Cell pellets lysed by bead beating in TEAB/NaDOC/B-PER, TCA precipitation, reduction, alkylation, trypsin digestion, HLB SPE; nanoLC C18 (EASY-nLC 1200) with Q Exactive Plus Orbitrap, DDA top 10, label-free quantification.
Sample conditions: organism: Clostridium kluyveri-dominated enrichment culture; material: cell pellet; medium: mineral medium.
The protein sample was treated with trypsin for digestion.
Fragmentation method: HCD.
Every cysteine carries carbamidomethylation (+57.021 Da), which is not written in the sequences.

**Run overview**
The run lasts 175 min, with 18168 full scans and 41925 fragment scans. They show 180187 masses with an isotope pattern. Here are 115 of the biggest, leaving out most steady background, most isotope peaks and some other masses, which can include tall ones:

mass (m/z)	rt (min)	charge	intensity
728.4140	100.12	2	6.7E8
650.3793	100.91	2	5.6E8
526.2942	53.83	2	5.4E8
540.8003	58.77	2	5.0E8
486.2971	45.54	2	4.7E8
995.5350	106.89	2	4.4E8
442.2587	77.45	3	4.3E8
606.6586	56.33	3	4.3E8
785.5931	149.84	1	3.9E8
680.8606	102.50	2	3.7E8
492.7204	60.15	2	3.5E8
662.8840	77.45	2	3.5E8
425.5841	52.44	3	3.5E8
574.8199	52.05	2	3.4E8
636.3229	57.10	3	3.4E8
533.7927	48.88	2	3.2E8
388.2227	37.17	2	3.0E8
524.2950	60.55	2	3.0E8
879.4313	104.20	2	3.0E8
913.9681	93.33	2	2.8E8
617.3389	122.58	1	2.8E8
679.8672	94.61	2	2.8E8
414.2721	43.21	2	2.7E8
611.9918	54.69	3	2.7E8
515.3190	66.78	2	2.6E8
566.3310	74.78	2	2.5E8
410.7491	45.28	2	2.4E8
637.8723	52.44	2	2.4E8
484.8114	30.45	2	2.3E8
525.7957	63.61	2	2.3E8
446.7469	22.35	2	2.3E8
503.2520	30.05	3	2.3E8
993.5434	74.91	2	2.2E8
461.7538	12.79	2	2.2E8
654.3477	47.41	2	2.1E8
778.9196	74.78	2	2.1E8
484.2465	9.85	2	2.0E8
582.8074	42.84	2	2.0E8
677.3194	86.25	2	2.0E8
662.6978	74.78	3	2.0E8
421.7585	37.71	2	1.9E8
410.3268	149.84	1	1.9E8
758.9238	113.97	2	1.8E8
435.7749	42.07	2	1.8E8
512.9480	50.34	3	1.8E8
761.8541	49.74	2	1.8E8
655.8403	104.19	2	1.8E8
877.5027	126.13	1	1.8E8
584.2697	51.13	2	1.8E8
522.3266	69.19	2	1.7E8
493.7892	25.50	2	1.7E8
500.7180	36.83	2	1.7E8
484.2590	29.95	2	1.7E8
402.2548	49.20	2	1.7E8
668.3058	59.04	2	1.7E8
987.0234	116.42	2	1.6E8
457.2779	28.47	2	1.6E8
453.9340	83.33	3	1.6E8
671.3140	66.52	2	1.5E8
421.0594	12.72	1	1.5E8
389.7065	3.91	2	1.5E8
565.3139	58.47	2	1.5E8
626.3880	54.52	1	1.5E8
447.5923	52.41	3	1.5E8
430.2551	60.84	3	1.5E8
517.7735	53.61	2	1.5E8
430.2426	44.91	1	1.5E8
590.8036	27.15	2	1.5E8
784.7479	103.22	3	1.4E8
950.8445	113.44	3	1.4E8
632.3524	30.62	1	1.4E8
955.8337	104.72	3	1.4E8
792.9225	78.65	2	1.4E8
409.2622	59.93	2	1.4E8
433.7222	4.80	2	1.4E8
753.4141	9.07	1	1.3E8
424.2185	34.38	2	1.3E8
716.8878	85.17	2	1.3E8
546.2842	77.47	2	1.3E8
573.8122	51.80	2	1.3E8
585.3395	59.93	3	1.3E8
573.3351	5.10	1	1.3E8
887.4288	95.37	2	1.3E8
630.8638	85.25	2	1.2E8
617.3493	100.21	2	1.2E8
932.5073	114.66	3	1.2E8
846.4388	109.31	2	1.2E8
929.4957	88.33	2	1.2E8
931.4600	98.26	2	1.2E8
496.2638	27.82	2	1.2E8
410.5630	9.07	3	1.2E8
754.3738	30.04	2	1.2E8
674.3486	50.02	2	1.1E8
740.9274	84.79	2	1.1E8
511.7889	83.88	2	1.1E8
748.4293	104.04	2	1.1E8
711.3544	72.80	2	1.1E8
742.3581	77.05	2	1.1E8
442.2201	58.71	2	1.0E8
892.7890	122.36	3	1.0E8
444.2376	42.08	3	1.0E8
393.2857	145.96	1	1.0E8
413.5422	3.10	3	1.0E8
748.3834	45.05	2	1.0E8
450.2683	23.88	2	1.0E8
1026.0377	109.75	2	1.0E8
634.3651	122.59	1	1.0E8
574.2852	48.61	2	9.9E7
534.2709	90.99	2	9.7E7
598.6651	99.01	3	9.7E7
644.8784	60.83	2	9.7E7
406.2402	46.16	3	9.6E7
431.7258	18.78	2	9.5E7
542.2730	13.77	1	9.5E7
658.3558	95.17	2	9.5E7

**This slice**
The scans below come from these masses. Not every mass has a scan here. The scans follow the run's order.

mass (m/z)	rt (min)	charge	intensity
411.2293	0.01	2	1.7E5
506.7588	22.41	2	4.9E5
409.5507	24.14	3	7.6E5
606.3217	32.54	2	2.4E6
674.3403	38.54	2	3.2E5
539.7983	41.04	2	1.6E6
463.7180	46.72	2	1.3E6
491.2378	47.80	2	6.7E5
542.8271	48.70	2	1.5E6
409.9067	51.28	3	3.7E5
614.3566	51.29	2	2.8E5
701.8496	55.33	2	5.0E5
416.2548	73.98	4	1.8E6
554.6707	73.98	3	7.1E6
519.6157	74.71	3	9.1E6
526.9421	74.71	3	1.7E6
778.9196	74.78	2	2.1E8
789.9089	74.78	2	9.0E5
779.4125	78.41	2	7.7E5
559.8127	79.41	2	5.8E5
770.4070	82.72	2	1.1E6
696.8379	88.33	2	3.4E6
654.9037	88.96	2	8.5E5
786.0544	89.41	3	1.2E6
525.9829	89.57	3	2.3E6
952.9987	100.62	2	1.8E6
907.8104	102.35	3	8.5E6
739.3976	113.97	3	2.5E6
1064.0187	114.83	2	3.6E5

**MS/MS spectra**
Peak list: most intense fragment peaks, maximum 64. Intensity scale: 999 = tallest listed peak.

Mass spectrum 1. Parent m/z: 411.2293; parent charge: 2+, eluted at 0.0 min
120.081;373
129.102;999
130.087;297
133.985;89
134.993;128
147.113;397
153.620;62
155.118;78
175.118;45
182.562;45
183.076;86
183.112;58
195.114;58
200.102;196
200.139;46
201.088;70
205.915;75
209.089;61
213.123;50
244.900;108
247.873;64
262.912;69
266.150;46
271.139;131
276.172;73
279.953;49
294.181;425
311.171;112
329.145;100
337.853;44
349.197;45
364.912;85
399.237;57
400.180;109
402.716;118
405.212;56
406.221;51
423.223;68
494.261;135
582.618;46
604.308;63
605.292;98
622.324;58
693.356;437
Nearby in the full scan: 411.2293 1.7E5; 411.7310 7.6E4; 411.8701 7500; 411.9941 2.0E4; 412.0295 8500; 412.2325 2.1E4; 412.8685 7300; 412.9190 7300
Assigned peaks: [(120.08, "imm(F)"), (129.10, "y1-18"), (130.09, "y1-17"), (147.11, "y1"), (183.08, "int(AE-18)"), (183.11, "b2-17"), (200.10, "int(AQ)"), (200.14, "b2"), (201.09, "int(AE)"), (271.14, "int(AQA)"), (276.17, "y2-18"), (294.18, "y2"), (311.17, "b3-17"), (329.15, "int(QAE)"), (399.24, "b4"), (400.18, "int(AQAE)"), (402.72, "prec-17^2"), (405.21, "y3-18"), (423.22, "y3"), (494.26, "y4"), (604.31, "y5-18"), (605.29, "y5-17"), (622.32, "y5"), (693.36, "y6")]
Sequences that fit:
1) KAQAEFK (prob. 99%)

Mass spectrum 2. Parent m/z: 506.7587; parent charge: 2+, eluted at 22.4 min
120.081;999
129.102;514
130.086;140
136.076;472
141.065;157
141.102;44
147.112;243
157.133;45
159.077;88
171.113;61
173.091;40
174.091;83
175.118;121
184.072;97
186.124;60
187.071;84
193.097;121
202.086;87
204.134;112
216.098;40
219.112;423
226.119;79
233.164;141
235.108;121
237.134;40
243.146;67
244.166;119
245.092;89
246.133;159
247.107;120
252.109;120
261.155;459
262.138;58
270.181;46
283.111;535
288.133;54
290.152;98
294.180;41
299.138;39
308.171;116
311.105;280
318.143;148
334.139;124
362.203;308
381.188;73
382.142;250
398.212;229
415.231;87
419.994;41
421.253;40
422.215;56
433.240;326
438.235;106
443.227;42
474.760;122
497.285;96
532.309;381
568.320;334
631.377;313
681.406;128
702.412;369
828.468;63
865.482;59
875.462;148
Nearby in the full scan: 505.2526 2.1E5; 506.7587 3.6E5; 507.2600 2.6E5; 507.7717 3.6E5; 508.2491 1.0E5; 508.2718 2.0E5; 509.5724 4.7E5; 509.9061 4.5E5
Assigned peaks: [(129.10, "y1-18"), (130.09, "y1-17"), (136.08, "imm(Y)"), (141.07, "int(TG-18)"), (147.11, "y1"), (159.08, "int(TG)"), (171.11, "int(AV)"), (173.09, "int(AT)"), (186.12, "y2-18"), (204.13, "y2"), (216.10, "int(TGG)"), (235.11, "int(YA)"), (243.15, "y3-18"), (247.11, "b2-64"), (261.16, "y3"), (270.18, "int(AVV)"), (283.11, "a2"), (311.11, "b2"), (318.14, "b3-64"), (362.20, "y4"), (382.14, "b3"), (415.23, "y5-18"), (433.24, "y5"), (474.76, "prec-64^2"), (532.31, "y6"), (631.38, "y7"), (702.41, "y8"), (865.48, "y9")]
Sequences that fit:
1) M[Oxidation]YAVVATGGK (prob. 99%)

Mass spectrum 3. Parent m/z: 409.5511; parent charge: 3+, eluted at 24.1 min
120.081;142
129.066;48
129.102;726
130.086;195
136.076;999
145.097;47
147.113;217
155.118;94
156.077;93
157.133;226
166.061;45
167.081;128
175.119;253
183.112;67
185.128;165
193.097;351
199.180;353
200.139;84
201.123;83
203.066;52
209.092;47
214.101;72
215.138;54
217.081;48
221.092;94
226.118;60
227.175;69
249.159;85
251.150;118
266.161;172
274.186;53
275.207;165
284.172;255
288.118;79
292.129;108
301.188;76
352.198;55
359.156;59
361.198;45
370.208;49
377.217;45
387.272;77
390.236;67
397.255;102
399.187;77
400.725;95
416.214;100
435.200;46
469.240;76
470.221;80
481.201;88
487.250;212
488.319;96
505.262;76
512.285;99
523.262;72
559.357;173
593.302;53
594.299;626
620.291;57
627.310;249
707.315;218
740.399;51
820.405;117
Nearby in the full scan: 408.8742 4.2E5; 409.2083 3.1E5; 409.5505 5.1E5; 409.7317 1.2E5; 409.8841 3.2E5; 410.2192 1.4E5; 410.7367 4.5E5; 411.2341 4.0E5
Assigned peaks: [(129.10, "y1-18"), (130.09, "y1-17"), (147.11, "y1"), (183.11, "b2-17"), (200.14, "b2"), (266.16, "y2-18"), (284.17, "y2"), (288.12, "int(ATD)"), (301.19, "b3"), (359.16, "int(ATDA)"), (397.26, "y3"), (399.19, "b4-17"), (416.21, "b4"), (469.24, "b5-18"), (470.22, "b5-17"), (481.20, "int(DDIH)"), (487.25, "b5"), (512.29, "y4"), (627.31, "y5"), (740.40, "y6")]
Sequences that fit:
1) KATDALDDIHK (prob. 99%)

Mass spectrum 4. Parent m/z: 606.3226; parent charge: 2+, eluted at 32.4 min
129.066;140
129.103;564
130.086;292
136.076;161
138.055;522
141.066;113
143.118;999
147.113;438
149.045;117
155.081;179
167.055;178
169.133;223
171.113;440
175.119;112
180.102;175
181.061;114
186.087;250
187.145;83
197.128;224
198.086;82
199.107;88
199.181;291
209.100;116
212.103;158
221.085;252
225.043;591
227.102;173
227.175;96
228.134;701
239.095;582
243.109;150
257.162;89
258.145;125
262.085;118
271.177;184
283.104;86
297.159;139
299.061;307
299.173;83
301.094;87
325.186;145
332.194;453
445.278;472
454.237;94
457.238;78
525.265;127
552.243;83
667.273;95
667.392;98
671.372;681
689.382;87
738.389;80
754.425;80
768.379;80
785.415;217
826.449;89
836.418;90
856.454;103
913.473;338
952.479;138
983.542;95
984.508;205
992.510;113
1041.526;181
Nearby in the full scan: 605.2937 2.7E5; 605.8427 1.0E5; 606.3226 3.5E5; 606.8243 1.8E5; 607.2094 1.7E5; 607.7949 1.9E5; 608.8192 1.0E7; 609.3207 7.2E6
Assigned peaks: [(129.07, "int(GA)"), (129.10, "y1-18"), (130.09, "y1-17"), (143.12, "a2"), (147.11, "y1"), (171.11, "b2"), (186.09, "int(AN)"), (199.11, "int(PE-28)"), (212.10, "int(NP)"), (227.10, "int(PE)"), (228.13, "b3"), (243.11, "int(GAN)"), (257.16, "y2-18"), (258.15, "y2-17"), (271.18, "a4"), (299.17, "b4"), (332.19, "y3"), (445.28, "y4"), (457.24, "y9^2"), (525.27, "int(PEIGQ)"), (671.37, "y6"), (768.38, "y7-17"), (785.42, "y7"), (856.45, "y8"), (913.47, "y9"), (984.51, "y10"), (1041.53, "y11")]
Sequences that fit:
1) GLGAGANPEIGQK (prob. 99%)

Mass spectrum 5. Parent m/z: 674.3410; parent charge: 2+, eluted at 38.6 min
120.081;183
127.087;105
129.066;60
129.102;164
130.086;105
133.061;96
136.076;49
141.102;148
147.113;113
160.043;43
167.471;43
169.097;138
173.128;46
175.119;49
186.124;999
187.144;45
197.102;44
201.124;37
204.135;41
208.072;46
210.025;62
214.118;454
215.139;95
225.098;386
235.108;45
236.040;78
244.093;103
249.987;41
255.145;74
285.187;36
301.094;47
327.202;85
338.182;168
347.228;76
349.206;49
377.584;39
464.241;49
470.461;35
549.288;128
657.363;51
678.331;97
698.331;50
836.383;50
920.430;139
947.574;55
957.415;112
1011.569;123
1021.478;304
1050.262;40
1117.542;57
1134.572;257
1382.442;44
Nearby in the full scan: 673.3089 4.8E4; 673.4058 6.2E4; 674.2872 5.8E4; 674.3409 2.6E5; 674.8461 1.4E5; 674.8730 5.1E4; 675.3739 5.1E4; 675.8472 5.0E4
Assigned peaks: [(129.10, "y1-18"), (130.09, "y1-17"), (147.11, "y1"), (173.13, "int(SI-28)"), (186.12, "a2"), (187.14, "int(IT-28)"), (201.12, "int(SI)"), (214.12, "b2"), (215.14, "int(IT)"), (327.20, "b3"), (347.23, "y3"), (549.29, "y5"), (678.33, "y6"), (920.43, "y8"), (1021.48, "y9"), (1117.54, "y10-17"), (1134.57, "y10")]
Sequences that fit:
1) NVITNQESDSIK (prob. 99%)

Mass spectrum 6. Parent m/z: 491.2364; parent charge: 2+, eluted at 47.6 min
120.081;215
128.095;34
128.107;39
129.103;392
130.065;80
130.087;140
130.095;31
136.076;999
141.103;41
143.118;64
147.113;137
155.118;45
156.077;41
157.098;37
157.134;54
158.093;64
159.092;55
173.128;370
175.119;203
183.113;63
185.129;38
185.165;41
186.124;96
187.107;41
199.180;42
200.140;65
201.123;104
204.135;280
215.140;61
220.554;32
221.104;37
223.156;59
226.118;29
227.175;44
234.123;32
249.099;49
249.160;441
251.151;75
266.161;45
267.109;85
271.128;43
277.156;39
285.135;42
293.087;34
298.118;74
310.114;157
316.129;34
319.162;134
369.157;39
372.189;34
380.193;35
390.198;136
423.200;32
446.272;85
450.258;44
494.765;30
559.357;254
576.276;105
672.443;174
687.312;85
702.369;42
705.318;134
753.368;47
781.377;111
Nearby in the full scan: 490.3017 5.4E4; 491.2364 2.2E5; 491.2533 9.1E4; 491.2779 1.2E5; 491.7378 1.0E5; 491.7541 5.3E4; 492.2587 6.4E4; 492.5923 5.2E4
Assigned peaks: [(129.10, "y1-18"), (130.09, "y1-17"), (136.08, "imm(Y)"), (147.11, "y1"), (159.09, "imm(W)"), (186.12, "y2-18"), (187.11, "y2-17"), (204.14, "y2"), (249.16, "a2"), (277.16, "b2"), (298.12, "int(EW-18)"), (316.13, "int(EW)"), (319.16, "y3"), (372.19, "y4-18"), (390.20, "y4"), (576.28, "y5"), (687.31, "y6-18"), (705.32, "y6")]
Sequences that fit:
1) YIEWADGK (prob. 99%)

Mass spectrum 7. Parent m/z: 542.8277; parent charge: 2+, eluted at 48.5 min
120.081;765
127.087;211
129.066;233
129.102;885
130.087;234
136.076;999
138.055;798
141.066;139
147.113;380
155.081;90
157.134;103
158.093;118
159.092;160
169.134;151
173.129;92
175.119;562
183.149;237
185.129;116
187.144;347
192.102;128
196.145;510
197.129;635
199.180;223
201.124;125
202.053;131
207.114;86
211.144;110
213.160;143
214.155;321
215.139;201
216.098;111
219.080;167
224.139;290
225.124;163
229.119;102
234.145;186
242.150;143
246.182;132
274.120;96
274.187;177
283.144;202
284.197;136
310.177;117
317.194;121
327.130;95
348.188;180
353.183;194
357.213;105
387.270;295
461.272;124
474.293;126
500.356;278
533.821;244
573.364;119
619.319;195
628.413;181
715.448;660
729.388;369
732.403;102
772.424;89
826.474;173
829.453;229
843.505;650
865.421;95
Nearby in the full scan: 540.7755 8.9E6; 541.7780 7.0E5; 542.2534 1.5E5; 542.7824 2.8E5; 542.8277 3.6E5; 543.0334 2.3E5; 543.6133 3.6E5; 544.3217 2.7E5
Assigned peaks: [(158.09, "y1-17"), (175.12, "y1"), (214.16, "a2"), (224.14, "b2-18"), (225.12, "b2-17"), (242.15, "b2"), (274.19, "y2"), (353.18, "b3-17"), (387.27, "y3"), (500.36, "y4"), (533.82, "prec-18^2"), (628.41, "y5"), (715.45, "y6"), (826.47, "y7-17"), (843.51, "y7")]
Sequences that fit:
1) QLQSQLLVR (prob. 99%)

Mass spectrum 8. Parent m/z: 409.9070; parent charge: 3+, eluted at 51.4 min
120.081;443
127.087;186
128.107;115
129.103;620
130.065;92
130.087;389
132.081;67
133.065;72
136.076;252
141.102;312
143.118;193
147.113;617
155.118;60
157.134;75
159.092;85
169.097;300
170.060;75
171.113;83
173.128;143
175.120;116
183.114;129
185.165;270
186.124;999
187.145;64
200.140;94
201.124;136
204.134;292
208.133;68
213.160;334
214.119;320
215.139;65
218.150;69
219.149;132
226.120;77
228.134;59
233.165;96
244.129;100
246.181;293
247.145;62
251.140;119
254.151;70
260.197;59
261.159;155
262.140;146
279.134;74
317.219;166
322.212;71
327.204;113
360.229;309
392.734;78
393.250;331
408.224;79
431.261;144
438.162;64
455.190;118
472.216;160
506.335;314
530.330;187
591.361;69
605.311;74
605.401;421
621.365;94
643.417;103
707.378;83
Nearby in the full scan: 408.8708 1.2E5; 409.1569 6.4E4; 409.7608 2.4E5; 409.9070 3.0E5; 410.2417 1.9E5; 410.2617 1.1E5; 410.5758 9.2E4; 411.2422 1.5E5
Assigned peaks: [(129.10, "y1-18"), (130.09, "y1-17"), (147.11, "y1"), (186.12, "y2-18"), (204.13, "y2"), (226.12, "b2-18"), (244.13, "b2"), (317.22, "y3"), (322.21, "y6^2"), (327.20, "int(LVN)"), (431.26, "y4"), (455.19, "b4-17"), (472.22, "b4"), (530.33, "y5"), (643.42, "y6")]
Sequences that fit:
1) DKNNILVNLGK (prob. 99%)

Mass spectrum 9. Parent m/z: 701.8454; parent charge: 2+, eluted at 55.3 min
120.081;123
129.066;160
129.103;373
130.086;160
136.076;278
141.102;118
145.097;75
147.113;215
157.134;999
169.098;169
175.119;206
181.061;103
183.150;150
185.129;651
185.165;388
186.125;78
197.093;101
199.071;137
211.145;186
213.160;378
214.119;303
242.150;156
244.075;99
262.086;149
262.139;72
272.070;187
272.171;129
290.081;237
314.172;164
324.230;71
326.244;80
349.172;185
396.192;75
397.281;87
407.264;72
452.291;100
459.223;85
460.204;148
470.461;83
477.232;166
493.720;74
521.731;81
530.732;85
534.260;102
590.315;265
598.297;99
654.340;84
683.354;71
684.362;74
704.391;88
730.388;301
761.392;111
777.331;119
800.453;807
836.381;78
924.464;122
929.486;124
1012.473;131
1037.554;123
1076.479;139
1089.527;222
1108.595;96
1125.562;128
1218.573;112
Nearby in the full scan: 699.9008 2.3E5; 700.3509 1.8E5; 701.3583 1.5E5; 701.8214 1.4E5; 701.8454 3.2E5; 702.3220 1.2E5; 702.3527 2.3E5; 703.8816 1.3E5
Assigned peaks: [(129.10, "y1-18"), (130.09, "y1-17"), (147.11, "y1"), (157.13, "a2"), (185.13, "b2"), (262.14, "y2"), (314.17, "b3"), (324.23, "int(PLL)"), (349.17, "y3"), (459.22, "y4-18"), (460.20, "y4-17"), (477.23, "y4"), (590.32, "y5"), (800.45, "y7"), (1089.53, "y9"), (1218.57, "y10")]
Sequences that fit:
1) ALECEPLLQSDK (prob. 99%)

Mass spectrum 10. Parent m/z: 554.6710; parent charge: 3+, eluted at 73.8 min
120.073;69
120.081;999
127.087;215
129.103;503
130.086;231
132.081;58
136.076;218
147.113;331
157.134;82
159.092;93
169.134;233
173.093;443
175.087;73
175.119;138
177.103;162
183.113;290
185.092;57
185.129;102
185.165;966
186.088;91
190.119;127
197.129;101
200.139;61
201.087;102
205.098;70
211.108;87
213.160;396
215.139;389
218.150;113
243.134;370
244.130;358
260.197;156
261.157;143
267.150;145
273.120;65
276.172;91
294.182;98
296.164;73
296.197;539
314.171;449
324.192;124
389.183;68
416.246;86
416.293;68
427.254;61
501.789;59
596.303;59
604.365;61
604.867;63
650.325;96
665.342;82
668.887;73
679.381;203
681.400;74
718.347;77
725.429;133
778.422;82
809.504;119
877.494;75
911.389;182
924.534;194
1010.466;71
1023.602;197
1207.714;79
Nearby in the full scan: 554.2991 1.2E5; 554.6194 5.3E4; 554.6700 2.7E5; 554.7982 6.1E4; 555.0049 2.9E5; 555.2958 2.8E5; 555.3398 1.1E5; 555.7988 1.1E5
Assigned peaks: [(129.10, "y1-18"), (130.09, "y1-17"), (147.11, "y1"), (185.17, "a2"), (213.16, "b2"), (260.20, "y2"), (296.16, "int(LEA-18)"), (314.17, "int(LEA)"), (416.29, "y4"), (427.25, "int(LEAL)"), (604.37, "y11^2"), (604.87, "y11^2 13C"), (668.89, "y12^2"), (681.40, "y6"), (725.43, "y13^2"), (809.50, "y7"), (924.53, "y8"), (1023.60, "y9"), (1207.71, "y11")]
Sequences that fit:
1) LVLEALVDKQHGVIK (prob. 99%)

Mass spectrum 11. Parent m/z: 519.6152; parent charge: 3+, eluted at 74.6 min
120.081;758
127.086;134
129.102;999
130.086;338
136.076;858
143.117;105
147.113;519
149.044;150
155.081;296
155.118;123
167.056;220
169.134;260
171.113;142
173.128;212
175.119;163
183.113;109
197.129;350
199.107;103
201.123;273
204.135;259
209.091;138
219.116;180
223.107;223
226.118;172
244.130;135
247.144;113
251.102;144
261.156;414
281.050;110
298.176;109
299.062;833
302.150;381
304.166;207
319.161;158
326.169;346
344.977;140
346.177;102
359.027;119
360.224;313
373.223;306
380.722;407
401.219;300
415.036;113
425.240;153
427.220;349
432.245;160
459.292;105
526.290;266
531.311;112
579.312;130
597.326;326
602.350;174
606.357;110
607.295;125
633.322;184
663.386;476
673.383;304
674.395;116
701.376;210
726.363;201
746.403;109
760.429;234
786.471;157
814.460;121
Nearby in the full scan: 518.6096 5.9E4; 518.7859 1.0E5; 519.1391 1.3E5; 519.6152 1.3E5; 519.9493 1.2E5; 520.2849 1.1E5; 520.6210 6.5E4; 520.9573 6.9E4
Assigned peaks: [(120.08, "imm(F)"), (129.10, "y1-18"), (130.09, "y1-17"), (147.11, "y1"), (171.11, "a2"), (199.11, "b2"), (226.12, "int(APG)"), (244.13, "y2-17"), (261.16, "y2"), (298.18, "b3"), (302.15, "int(PGF)"), (304.17, "int(GFV)"), (326.17, "int(PVE)"), (360.22, "y3"), (380.72, "y7^2"), (401.22, "int(PGFV)"), (425.24, "int(PVEV)"), (427.22, "b4"), (459.29, "y4"), (526.29, "b5"), (579.31, "b6-18"), (597.33, "b6"), (606.36, "y5"), (663.39, "y6"), (726.36, "b7"), (760.43, "y7"), (814.46, "y8-17")]
Sequences that fit:
1) TPVEVAEAPGFVVNK (prob. 99%)

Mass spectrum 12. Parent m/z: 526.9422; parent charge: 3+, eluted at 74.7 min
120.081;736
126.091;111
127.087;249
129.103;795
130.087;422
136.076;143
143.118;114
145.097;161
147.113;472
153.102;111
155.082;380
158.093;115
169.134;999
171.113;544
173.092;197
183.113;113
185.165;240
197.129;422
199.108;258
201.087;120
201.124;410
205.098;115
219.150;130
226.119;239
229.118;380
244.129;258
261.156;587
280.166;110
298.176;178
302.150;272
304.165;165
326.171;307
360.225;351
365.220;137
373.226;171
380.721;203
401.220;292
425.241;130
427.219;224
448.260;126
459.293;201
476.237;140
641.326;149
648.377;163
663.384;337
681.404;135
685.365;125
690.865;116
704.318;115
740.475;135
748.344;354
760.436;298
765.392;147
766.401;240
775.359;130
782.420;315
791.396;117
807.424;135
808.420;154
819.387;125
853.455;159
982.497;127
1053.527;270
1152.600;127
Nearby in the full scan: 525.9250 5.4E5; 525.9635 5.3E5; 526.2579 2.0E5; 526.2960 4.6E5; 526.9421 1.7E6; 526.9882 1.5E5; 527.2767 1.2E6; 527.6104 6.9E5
Compared with scan 11, the neutral mass is about 21.98 Da heavier. The peaks in common include that scan's b4, y1, y2, y3, y4, y6, y7 and y7^2. Shifted by that mass: scan 11's b7 to 748.34.
Assigned peaks: [(120.08, "imm(F)"), (127.09, "int(PG-28)"), (129.10, "y1-18"), (130.09, "y1-17"), (147.11, "y1"), (155.08, "int(PG)"), (169.13, "int(PV-28)"), (171.11, "a2"), (197.13, "int(PV)"), (199.11, "b2"), (201.12, "int(VE-28)"), (205.10, "int(GF)"), (226.12, "int(APG)"), (229.12, "int(VE)"), (244.13, "y2-17"), (261.16, "y2"), (280.17, "b3-18"), (298.18, "b3"), (302.15, "int(PGF)"), (304.17, "int(GFV)"), (326.17, "int(PVE)"), (360.23, "y3"), (380.72, "y7^2"), (401.22, "int(PGFV)"), (425.24, "int(PVEV)"), (427.22, "b4"), (459.29, "y4"), (641.33, "y12^2"), (663.38, "y6"), (690.87, "y13^2"), (748.34, "b7"), (760.44, "y7"), (791.40, "a8"), (819.39, "b8"), (982.50, "y9"), (1053.53, "y10"), (1152.60, "y11")]
Sequences that fit:
1) TPVEVAEAPGFVVNK with a sodium ion in place of a proton (+21.982 Da); the site is not settled (prob. 90%)

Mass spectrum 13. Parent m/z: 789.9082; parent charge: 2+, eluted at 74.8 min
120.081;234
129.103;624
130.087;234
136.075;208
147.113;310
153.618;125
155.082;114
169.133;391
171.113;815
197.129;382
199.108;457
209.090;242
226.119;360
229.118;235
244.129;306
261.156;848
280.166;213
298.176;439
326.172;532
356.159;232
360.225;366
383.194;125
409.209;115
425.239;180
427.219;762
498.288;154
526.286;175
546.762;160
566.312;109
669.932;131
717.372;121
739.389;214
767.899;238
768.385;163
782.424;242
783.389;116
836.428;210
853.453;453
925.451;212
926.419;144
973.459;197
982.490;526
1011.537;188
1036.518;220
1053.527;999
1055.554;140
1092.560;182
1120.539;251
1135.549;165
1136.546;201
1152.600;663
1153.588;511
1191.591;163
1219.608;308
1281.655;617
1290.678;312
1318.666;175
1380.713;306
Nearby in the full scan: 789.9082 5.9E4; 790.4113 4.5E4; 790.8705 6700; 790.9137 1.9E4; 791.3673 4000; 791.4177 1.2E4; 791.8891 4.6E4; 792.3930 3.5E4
Same neutral mass and time as scan 12, whose b2, b3, b4, y2, y3, y9, y10 and y11 are here too. So it is probably the same peptide, though this scan can't settle it alone.
Assigned peaks: none
Sequences that fit: unknown

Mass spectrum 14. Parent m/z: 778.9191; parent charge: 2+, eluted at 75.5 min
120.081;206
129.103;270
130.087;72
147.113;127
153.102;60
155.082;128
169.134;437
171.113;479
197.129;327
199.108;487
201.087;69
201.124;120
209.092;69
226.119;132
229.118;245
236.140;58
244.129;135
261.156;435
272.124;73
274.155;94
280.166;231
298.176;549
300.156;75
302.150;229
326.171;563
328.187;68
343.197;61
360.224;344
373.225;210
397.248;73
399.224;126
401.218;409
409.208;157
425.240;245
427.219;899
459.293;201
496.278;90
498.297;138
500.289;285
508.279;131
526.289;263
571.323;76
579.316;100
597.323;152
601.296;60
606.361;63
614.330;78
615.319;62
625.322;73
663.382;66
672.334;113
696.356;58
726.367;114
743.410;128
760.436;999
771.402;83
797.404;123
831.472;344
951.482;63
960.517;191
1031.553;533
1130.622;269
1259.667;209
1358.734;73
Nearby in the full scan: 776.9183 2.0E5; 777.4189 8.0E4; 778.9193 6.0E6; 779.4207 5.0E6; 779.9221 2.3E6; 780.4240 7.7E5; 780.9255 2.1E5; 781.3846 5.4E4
Same neutral mass as scan 11, at another charge. The peaks in common include that scan's b7, y1, y2, y3, y4, y5, y6 and y7.
Assigned peaks: [(120.08, "imm(F)"), (129.10, "y1-18"), (130.09, "y1-17"), (147.11, "y1"), (155.08, "int(PG)"), (169.13, "int(PV-28)"), (171.11, "a2"), (197.13, "int(PV)"), (199.11, "b2"), (201.09, "int(AE)"), (201.12, "int(VE-28)"), (226.12, "int(APG)"), (229.12, "int(VE)"), (244.13, "y2-17"), (261.16, "y2"), (272.12, "int(AEA)"), (280.17, "b3-18"), (298.18, "b3"), (300.16, "int(EVA)"), (302.15, "int(PGF)"), (326.17, "int(PVE)"), (328.19, "int(VEV)"), (343.20, "y3-17"), (360.22, "y3"), (399.22, "a4"), (401.22, "int(PGFV)"), (409.21, "b4-18"), (425.24, "int(PVEV)"), (427.22, "b4"), (459.29, "y4"), (496.28, "int(PVEVA)"), (500.29, "int(PGFVV)"), (508.28, "b5-18"), (526.29, "b5"), (579.32, "b6-18"), (597.32, "b6"), (606.36, "y5"), (614.33, "int(PGFVVN)"), (625.32, "int(PVEVAE)"), (663.38, "y6"), (726.37, "b7"), (743.41, "y7-17"), (760.44, "y7"), (797.40, "b8"), (831.47, "y8"), (951.48, "b10"), (960.52, "y9"), (1031.55, "y10"), (1130.62, "y11"), (1259.67, "y12"), (1358.73, "y13")]
Sequences that fit:
1) TPVEVAEAPGFVVNK (prob. 99%)

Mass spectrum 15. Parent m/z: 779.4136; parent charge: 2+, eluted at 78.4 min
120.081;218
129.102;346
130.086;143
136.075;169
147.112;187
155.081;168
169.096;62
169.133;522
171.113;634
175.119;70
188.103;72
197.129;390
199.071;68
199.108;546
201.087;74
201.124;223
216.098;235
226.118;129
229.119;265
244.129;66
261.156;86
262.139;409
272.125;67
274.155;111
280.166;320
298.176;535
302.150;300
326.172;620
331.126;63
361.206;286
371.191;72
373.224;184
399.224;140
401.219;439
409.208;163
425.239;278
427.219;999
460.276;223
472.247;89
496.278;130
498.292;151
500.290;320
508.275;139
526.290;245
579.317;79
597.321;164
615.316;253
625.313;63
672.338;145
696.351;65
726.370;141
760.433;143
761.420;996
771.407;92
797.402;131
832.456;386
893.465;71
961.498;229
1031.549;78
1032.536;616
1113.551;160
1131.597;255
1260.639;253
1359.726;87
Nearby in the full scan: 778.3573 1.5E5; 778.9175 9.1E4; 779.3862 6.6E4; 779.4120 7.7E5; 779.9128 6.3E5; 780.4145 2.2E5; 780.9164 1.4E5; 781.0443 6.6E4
Against scan 11, the neutral mass is about 0.99 Da heavier. Shared peaks include scan 11's b2, b3, b4, b5, b6, b7 and y1. Moved by the same mass: that scan's y2 to 262.14, y3 to 361.21, y4 to 460.28, y7 to 761.42.
Assigned peaks: [(120.08, "imm(F)"), (129.10, "y1-18"), (130.09, "y1-17"), (147.11, "y1"), (155.08, "int(PG)"), (169.10, "int(AP)"), (169.13, "int(PV-28)"), (171.11, "a2"), (197.13, "int(PV)"), (199.11, "b2"), (201.09, "int(AE)"), (201.12, "int(VE-28)"), (226.12, "int(APG)"), (229.12, "int(VE)"), (244.13, "y2-18"), (262.14, "y2"), (272.13, "int(AEA)"), (280.17, "b3-18"), (298.18, "b3"), (302.15, "int(PGF)"), (326.17, "int(PVE)"), (361.21, "y3"), (371.19, "int(VAEA)"), (399.22, "a4"), (401.22, "int(PGFV)"), (409.21, "b4-18"), (425.24, "int(PVEV)"), (427.22, "b4"), (460.28, "y4"), (472.25, "y9-18^2"), (496.28, "int(PVEVA)"), (498.29, "a5"), (500.29, "int(PGFVV)"), (508.28, "b5-18"), (526.29, "b5"), (579.32, "b6-18"), (597.32, "b6"), (615.32, "int(PGFVVN[Deamidated])"), (726.37, "b7"), (761.42, "y7"), (797.40, "b8"), (832.46, "y8"), (961.50, "y9"), (1032.54, "y10"), (1131.60, "y11"), (1260.64, "y12"), (1359.73, "y13")]
Sequences that fit:
1) TPVEVAEAPGFVVN[Deamidated]K (prob. 98%)

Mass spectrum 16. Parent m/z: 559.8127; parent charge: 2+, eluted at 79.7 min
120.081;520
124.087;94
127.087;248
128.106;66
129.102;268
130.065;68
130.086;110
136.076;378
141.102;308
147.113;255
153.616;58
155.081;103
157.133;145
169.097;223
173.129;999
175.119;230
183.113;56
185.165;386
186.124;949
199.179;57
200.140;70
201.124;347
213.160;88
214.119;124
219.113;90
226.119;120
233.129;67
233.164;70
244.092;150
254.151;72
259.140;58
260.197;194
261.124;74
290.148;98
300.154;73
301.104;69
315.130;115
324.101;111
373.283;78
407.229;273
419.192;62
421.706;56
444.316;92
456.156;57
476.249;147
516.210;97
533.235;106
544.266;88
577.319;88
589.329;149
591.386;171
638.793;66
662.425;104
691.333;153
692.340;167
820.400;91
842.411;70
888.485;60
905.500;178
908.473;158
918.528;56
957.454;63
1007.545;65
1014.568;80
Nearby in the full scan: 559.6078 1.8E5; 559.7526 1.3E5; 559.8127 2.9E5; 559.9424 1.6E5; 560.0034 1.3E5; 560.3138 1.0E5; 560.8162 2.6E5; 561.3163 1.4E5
Assigned peaks: [(120.08, "imm(F)"), (129.10, "y1-18"), (130.09, "y1-17"), (147.11, "y1"), (186.12, "a2"), (214.12, "b2"), (260.20, "y2"), (290.15, "int(AFA)"), (315.13, "int(NEA)"), (373.28, "y3"), (419.19, "int(EAFA)"), (444.32, "y4"), (591.39, "y5"), (662.43, "y6"), (842.41, "b8-17"), (888.49, "y8-17")]
Sequences that fit:
1) NVNEAFAILK (prob. 99%)

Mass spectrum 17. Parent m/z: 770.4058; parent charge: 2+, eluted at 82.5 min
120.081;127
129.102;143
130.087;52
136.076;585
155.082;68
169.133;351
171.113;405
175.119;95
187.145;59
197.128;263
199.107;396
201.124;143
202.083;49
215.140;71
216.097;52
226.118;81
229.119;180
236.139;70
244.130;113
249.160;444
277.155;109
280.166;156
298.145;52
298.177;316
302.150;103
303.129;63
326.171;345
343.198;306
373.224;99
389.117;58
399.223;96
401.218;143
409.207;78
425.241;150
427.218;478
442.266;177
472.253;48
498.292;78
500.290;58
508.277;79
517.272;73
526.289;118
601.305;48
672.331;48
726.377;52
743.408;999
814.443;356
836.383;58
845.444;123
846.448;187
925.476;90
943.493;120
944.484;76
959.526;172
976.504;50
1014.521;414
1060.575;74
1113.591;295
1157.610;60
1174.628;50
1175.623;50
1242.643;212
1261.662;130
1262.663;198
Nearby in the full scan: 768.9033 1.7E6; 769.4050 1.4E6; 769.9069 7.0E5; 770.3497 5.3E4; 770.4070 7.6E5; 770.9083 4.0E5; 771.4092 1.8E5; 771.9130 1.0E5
Compared with scan 14, the neutral mass is about 17.03 Da lighter. Recurring here: scan 14's b2, b3, b4, b5 and b7. Moved by the same mass: scan 14's y2 to 244.13, y3 to 343.20, y4 to 442.27, y7 to 743.41, y8 to 814.44.
Assigned peaks: [(120.08, "imm(F)"), (129.10, "y1-18"), (130.09, "y1-17"), (155.08, "int(PG)"), (169.13, "int(PV-28)"), (171.11, "a2"), (197.13, "int(PV)"), (199.11, "b2"), (201.12, "int(VE-28)"), (226.12, "y2-18"), (229.12, "int(VE)"), (244.13, "y2"), (280.17, "b3-18"), (298.18, "b3"), (302.15, "int(PGF)"), (326.17, "y3-17"), (343.20, "y3"), (399.22, "a4"), (401.22, "int(PGFV)"), (409.21, "b4-18"), (425.24, "y4-17"), (427.22, "b4"), (442.27, "y4"), (472.25, "y9^2"), (498.29, "a5"), (500.29, "int(PGFVV)"), (508.28, "b5-18"), (526.29, "b5"), (726.38, "b7"), (743.41, "y7"), (814.44, "y8"), (925.48, "y9-18"), (943.49, "y9"), (1014.52, "y10"), (1113.59, "y11"), (1242.64, "y12")]
Sequences that fit:
1) TPVEVAEAPGFVVN[Ammonia-loss]K (prob. 75%)
2) none of these (prob. 25%)

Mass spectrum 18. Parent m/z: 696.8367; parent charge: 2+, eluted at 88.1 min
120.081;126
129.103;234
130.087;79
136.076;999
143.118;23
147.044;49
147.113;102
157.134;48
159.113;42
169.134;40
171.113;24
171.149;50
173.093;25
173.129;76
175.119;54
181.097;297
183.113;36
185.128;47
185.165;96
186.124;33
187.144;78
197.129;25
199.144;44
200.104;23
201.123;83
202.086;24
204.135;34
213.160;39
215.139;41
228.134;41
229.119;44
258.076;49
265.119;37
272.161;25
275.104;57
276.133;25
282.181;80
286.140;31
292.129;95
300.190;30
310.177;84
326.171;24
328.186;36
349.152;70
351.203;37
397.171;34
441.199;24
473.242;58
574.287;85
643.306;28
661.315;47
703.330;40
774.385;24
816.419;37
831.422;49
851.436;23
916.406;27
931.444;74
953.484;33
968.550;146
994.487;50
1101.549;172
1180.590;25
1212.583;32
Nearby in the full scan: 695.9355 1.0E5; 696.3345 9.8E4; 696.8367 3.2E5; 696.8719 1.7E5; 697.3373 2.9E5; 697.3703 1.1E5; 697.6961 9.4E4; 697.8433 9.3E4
Assigned peaks: [(129.10, "y1-18"), (130.09, "y1-17"), (136.08, "imm(Y)"), (143.12, "int(GL-28)"), (147.11, "y1"), (171.11, "int(GL)"), (201.12, "int(LD-28)"), (229.12, "int(LD)"), (265.12, "int(TY)"), (275.10, "b2-17"), (286.14, "int(GLD)"), (292.13, "b2"), (310.18, "y2"), (349.15, "b3"), (473.24, "y3"), (574.29, "y4"), (703.33, "y5"), (816.42, "y6"), (931.44, "y7"), (1101.55, "y9"), (1212.58, "y10-17")]
Sequences that fit:
1) YQGLDLETYYK (prob. 99%)

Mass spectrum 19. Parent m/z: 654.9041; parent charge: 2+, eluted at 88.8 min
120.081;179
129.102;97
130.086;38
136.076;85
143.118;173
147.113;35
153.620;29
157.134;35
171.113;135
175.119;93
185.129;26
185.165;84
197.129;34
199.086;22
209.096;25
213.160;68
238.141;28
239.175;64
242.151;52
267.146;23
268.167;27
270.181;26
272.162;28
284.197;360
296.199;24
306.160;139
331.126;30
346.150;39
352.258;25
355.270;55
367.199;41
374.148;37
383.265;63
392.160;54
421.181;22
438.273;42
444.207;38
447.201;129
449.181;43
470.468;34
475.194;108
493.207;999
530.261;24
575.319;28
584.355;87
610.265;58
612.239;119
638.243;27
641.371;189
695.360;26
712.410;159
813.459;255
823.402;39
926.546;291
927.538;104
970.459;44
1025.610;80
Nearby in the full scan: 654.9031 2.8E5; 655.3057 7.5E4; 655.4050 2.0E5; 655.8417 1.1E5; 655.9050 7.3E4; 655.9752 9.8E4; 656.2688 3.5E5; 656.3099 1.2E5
Assigned peaks: [(143.12, "a2"), (171.11, "b2"), (175.12, "y1"), (284.20, "b3"), (355.27, "a4"), (383.27, "b4"), (584.36, "y5"), (641.37, "y6"), (712.41, "y7"), (813.46, "y8"), (926.55, "y9"), (1025.61, "y10")]
Sequences that fit:
1) GLLVLTAGPNVVR (prob. 99%)

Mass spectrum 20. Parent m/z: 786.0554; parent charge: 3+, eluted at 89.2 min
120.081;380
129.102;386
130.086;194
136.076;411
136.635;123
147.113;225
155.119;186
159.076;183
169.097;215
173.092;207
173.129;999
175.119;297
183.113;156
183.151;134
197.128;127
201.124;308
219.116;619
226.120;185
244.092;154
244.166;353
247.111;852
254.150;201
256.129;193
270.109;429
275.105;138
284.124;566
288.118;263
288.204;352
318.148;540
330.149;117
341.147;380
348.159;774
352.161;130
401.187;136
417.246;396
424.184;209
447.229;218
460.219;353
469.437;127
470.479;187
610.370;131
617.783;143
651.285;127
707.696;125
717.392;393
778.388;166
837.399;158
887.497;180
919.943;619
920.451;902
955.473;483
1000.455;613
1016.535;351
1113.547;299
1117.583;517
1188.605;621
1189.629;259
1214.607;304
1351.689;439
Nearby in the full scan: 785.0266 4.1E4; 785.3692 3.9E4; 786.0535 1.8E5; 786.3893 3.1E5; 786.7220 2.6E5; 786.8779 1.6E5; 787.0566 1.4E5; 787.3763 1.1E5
Assigned peaks: [(120.08, "imm(F)"), (136.08, "imm(Y)"), (169.10, "int(AP)"), (173.09, "int(AT)"), (173.13, "a2"), (175.12, "y1"), (183.11, "b2-18"), (201.12, "b2"), (219.12, "int(VM[Oxidation]-28)"), (244.09, "int(ADG)"), (247.11, "int(VM[Oxidation])"), (270.11, "int(TEG-18)"), (284.12, "int(PAD)"), (288.12, "int(TEG)"), (288.20, "y2"), (318.15, "int(M[Oxidation]VA)"), (330.15, "b3-18"), (341.15, "int(PADG)"), (348.16, "b3"), (417.25, "y3"), (447.23, "b4"), (717.39, "y6"), (778.39, "y14^2"), (887.50, "y8"), (955.47, "y18^2"), (1016.54, "y9"), (1117.58, "y10"), (1351.69, "y12")]
Sequences that fit:
1) TVM[Oxidation]VAPADGFYATEGLGKDEIR (prob. 99%)

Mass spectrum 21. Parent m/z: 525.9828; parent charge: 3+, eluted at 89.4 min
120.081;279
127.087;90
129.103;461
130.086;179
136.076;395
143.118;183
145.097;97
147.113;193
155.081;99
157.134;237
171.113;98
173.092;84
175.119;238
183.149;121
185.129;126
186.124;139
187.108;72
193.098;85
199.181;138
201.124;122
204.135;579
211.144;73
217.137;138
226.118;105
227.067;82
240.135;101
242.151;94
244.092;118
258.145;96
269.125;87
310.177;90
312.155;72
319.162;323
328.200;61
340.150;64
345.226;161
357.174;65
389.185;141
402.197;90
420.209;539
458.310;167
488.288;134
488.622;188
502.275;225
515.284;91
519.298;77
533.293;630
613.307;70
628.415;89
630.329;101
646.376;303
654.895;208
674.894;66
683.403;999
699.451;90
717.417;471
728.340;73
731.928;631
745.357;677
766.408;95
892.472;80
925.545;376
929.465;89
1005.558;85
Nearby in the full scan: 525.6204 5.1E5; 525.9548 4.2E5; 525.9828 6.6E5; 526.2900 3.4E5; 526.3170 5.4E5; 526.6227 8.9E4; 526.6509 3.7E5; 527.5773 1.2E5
Assigned peaks: [(175.12, "y1"), (183.15, "a2"), (211.14, "b2"), (242.15, "int(AGL)"), (269.13, "int(PGN)"), (328.20, "y3-17"), (345.23, "y3"), (458.31, "y4"), (488.29, "y14^3"), (488.62, "y14^3 13C"), (628.42, "y6"), (646.38, "y12-17^2"), (654.90, "y12^2"), (674.89, "y13-17^2"), (683.40, "y13^2"), (699.45, "y7"), (731.93, "y14^2"), (925.55, "y9"), (1005.56, "b10")]
Sequences that fit:
1) LPGNLRPEAGLLGIR (prob. 99%)

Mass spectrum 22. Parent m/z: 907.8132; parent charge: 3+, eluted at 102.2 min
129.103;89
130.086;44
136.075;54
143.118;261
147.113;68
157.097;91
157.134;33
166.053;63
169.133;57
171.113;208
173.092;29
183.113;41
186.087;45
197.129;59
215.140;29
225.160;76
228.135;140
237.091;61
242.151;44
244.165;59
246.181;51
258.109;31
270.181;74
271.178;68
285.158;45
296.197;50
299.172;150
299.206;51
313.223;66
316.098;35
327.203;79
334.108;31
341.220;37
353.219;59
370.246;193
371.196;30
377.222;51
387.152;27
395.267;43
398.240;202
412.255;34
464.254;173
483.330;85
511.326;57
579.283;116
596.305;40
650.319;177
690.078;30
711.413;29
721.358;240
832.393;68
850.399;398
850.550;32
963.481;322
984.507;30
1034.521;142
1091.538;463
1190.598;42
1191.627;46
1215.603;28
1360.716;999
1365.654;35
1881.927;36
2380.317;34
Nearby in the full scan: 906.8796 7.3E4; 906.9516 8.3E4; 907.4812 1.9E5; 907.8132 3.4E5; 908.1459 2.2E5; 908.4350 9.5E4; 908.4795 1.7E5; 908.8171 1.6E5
Assigned peaks: [(129.10, "y1-18"), (130.09, "y1-17"), (147.11, "y1"), (228.14, "b2"), (313.22, "a3"), (341.22, "b3"), (596.31, "y10^2"), (1190.60, "y20^2"), (1191.63, "y10"), (1360.72, "prec^2")]
Sequences that fit:
1) LNLNESEFNLLKNNKDAFPVICK with an M+1 precursor (prob. 45%)
2) none of these (prob. 55%)

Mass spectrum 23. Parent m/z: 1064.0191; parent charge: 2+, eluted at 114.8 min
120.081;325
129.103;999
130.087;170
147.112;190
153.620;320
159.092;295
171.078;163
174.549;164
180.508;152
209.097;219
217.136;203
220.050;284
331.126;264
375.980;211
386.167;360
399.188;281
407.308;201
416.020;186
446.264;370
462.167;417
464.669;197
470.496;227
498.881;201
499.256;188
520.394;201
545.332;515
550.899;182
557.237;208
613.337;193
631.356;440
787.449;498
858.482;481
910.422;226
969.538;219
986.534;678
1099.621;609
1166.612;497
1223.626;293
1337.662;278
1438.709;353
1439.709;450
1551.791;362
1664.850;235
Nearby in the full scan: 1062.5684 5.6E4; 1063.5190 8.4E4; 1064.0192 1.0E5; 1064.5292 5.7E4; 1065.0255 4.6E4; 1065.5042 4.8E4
Assigned peaks: [(120.08, "imm(F)"), (129.10, "y1-18"), (130.09, "y1-17"), (147.11, "y1"), (331.13, "b4"), (446.26, "y4"), (462.17, "b5"), (545.33, "y5"), (557.24, "b6-18"), (1337.66, "y12"), (1438.71, "y13"), (1439.71, "y13 13C"), (1551.79, "y14")]
Sequences that fit:
1) GASDMILTDDNFSTIVEAVK with an M+1 precursor (prob. 90%)

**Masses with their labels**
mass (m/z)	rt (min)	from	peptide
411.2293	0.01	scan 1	KAQAEFK
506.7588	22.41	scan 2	M[Oxidation]YAVVATGGK
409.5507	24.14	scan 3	KATDALDDIHK
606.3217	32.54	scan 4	GLGAGANPEIGQK
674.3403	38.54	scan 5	NVITNQESDSIK
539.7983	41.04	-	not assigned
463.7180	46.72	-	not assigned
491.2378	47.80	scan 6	YIEWADGK
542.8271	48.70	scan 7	QLQSQLLVR
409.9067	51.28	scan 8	DKNNILVNLGK
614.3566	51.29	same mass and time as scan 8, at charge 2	DKNNILVNLGK
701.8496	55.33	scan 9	ALECEPLLQSDK
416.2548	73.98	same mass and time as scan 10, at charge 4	LVLEALVDKQHGVIK
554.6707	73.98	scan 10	LVLEALVDKQHGVIK
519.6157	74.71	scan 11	TPVEVAEAPGFVVNK
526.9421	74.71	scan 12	TPVEVAEAPGFVVNK plus a sodium ion in place of a proton (+21.982 Da), site not determined
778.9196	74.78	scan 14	TPVEVAEAPGFVVNK
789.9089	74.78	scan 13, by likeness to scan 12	TPVEVAEAPGFVVNK and a sodium ion in place of a proton (+21.982 Da), position not fixed by the fragments
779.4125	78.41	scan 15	TPVEVAEAPGFVVN[Deamidated]K
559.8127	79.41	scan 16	NVNEAFAILK
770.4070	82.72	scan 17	TPVEVAEAPGFVVN[Ammonia-loss]K (uncertain)
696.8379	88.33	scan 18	YQGLDLETYYK
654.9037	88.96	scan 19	GLLVLTAGPNVVR
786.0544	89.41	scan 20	TVM[Oxidation]VAPADGFYATEGLGKDEIR
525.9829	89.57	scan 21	LPGNLRPEAGLLGIR
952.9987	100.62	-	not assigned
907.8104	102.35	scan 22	LNLNESEFNLLKNNKDAFPVICK with an M+1 precursor (only a guess)
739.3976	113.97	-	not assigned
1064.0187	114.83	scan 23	GASDMILTDDNFSTIVEAVK with an M+1 precursor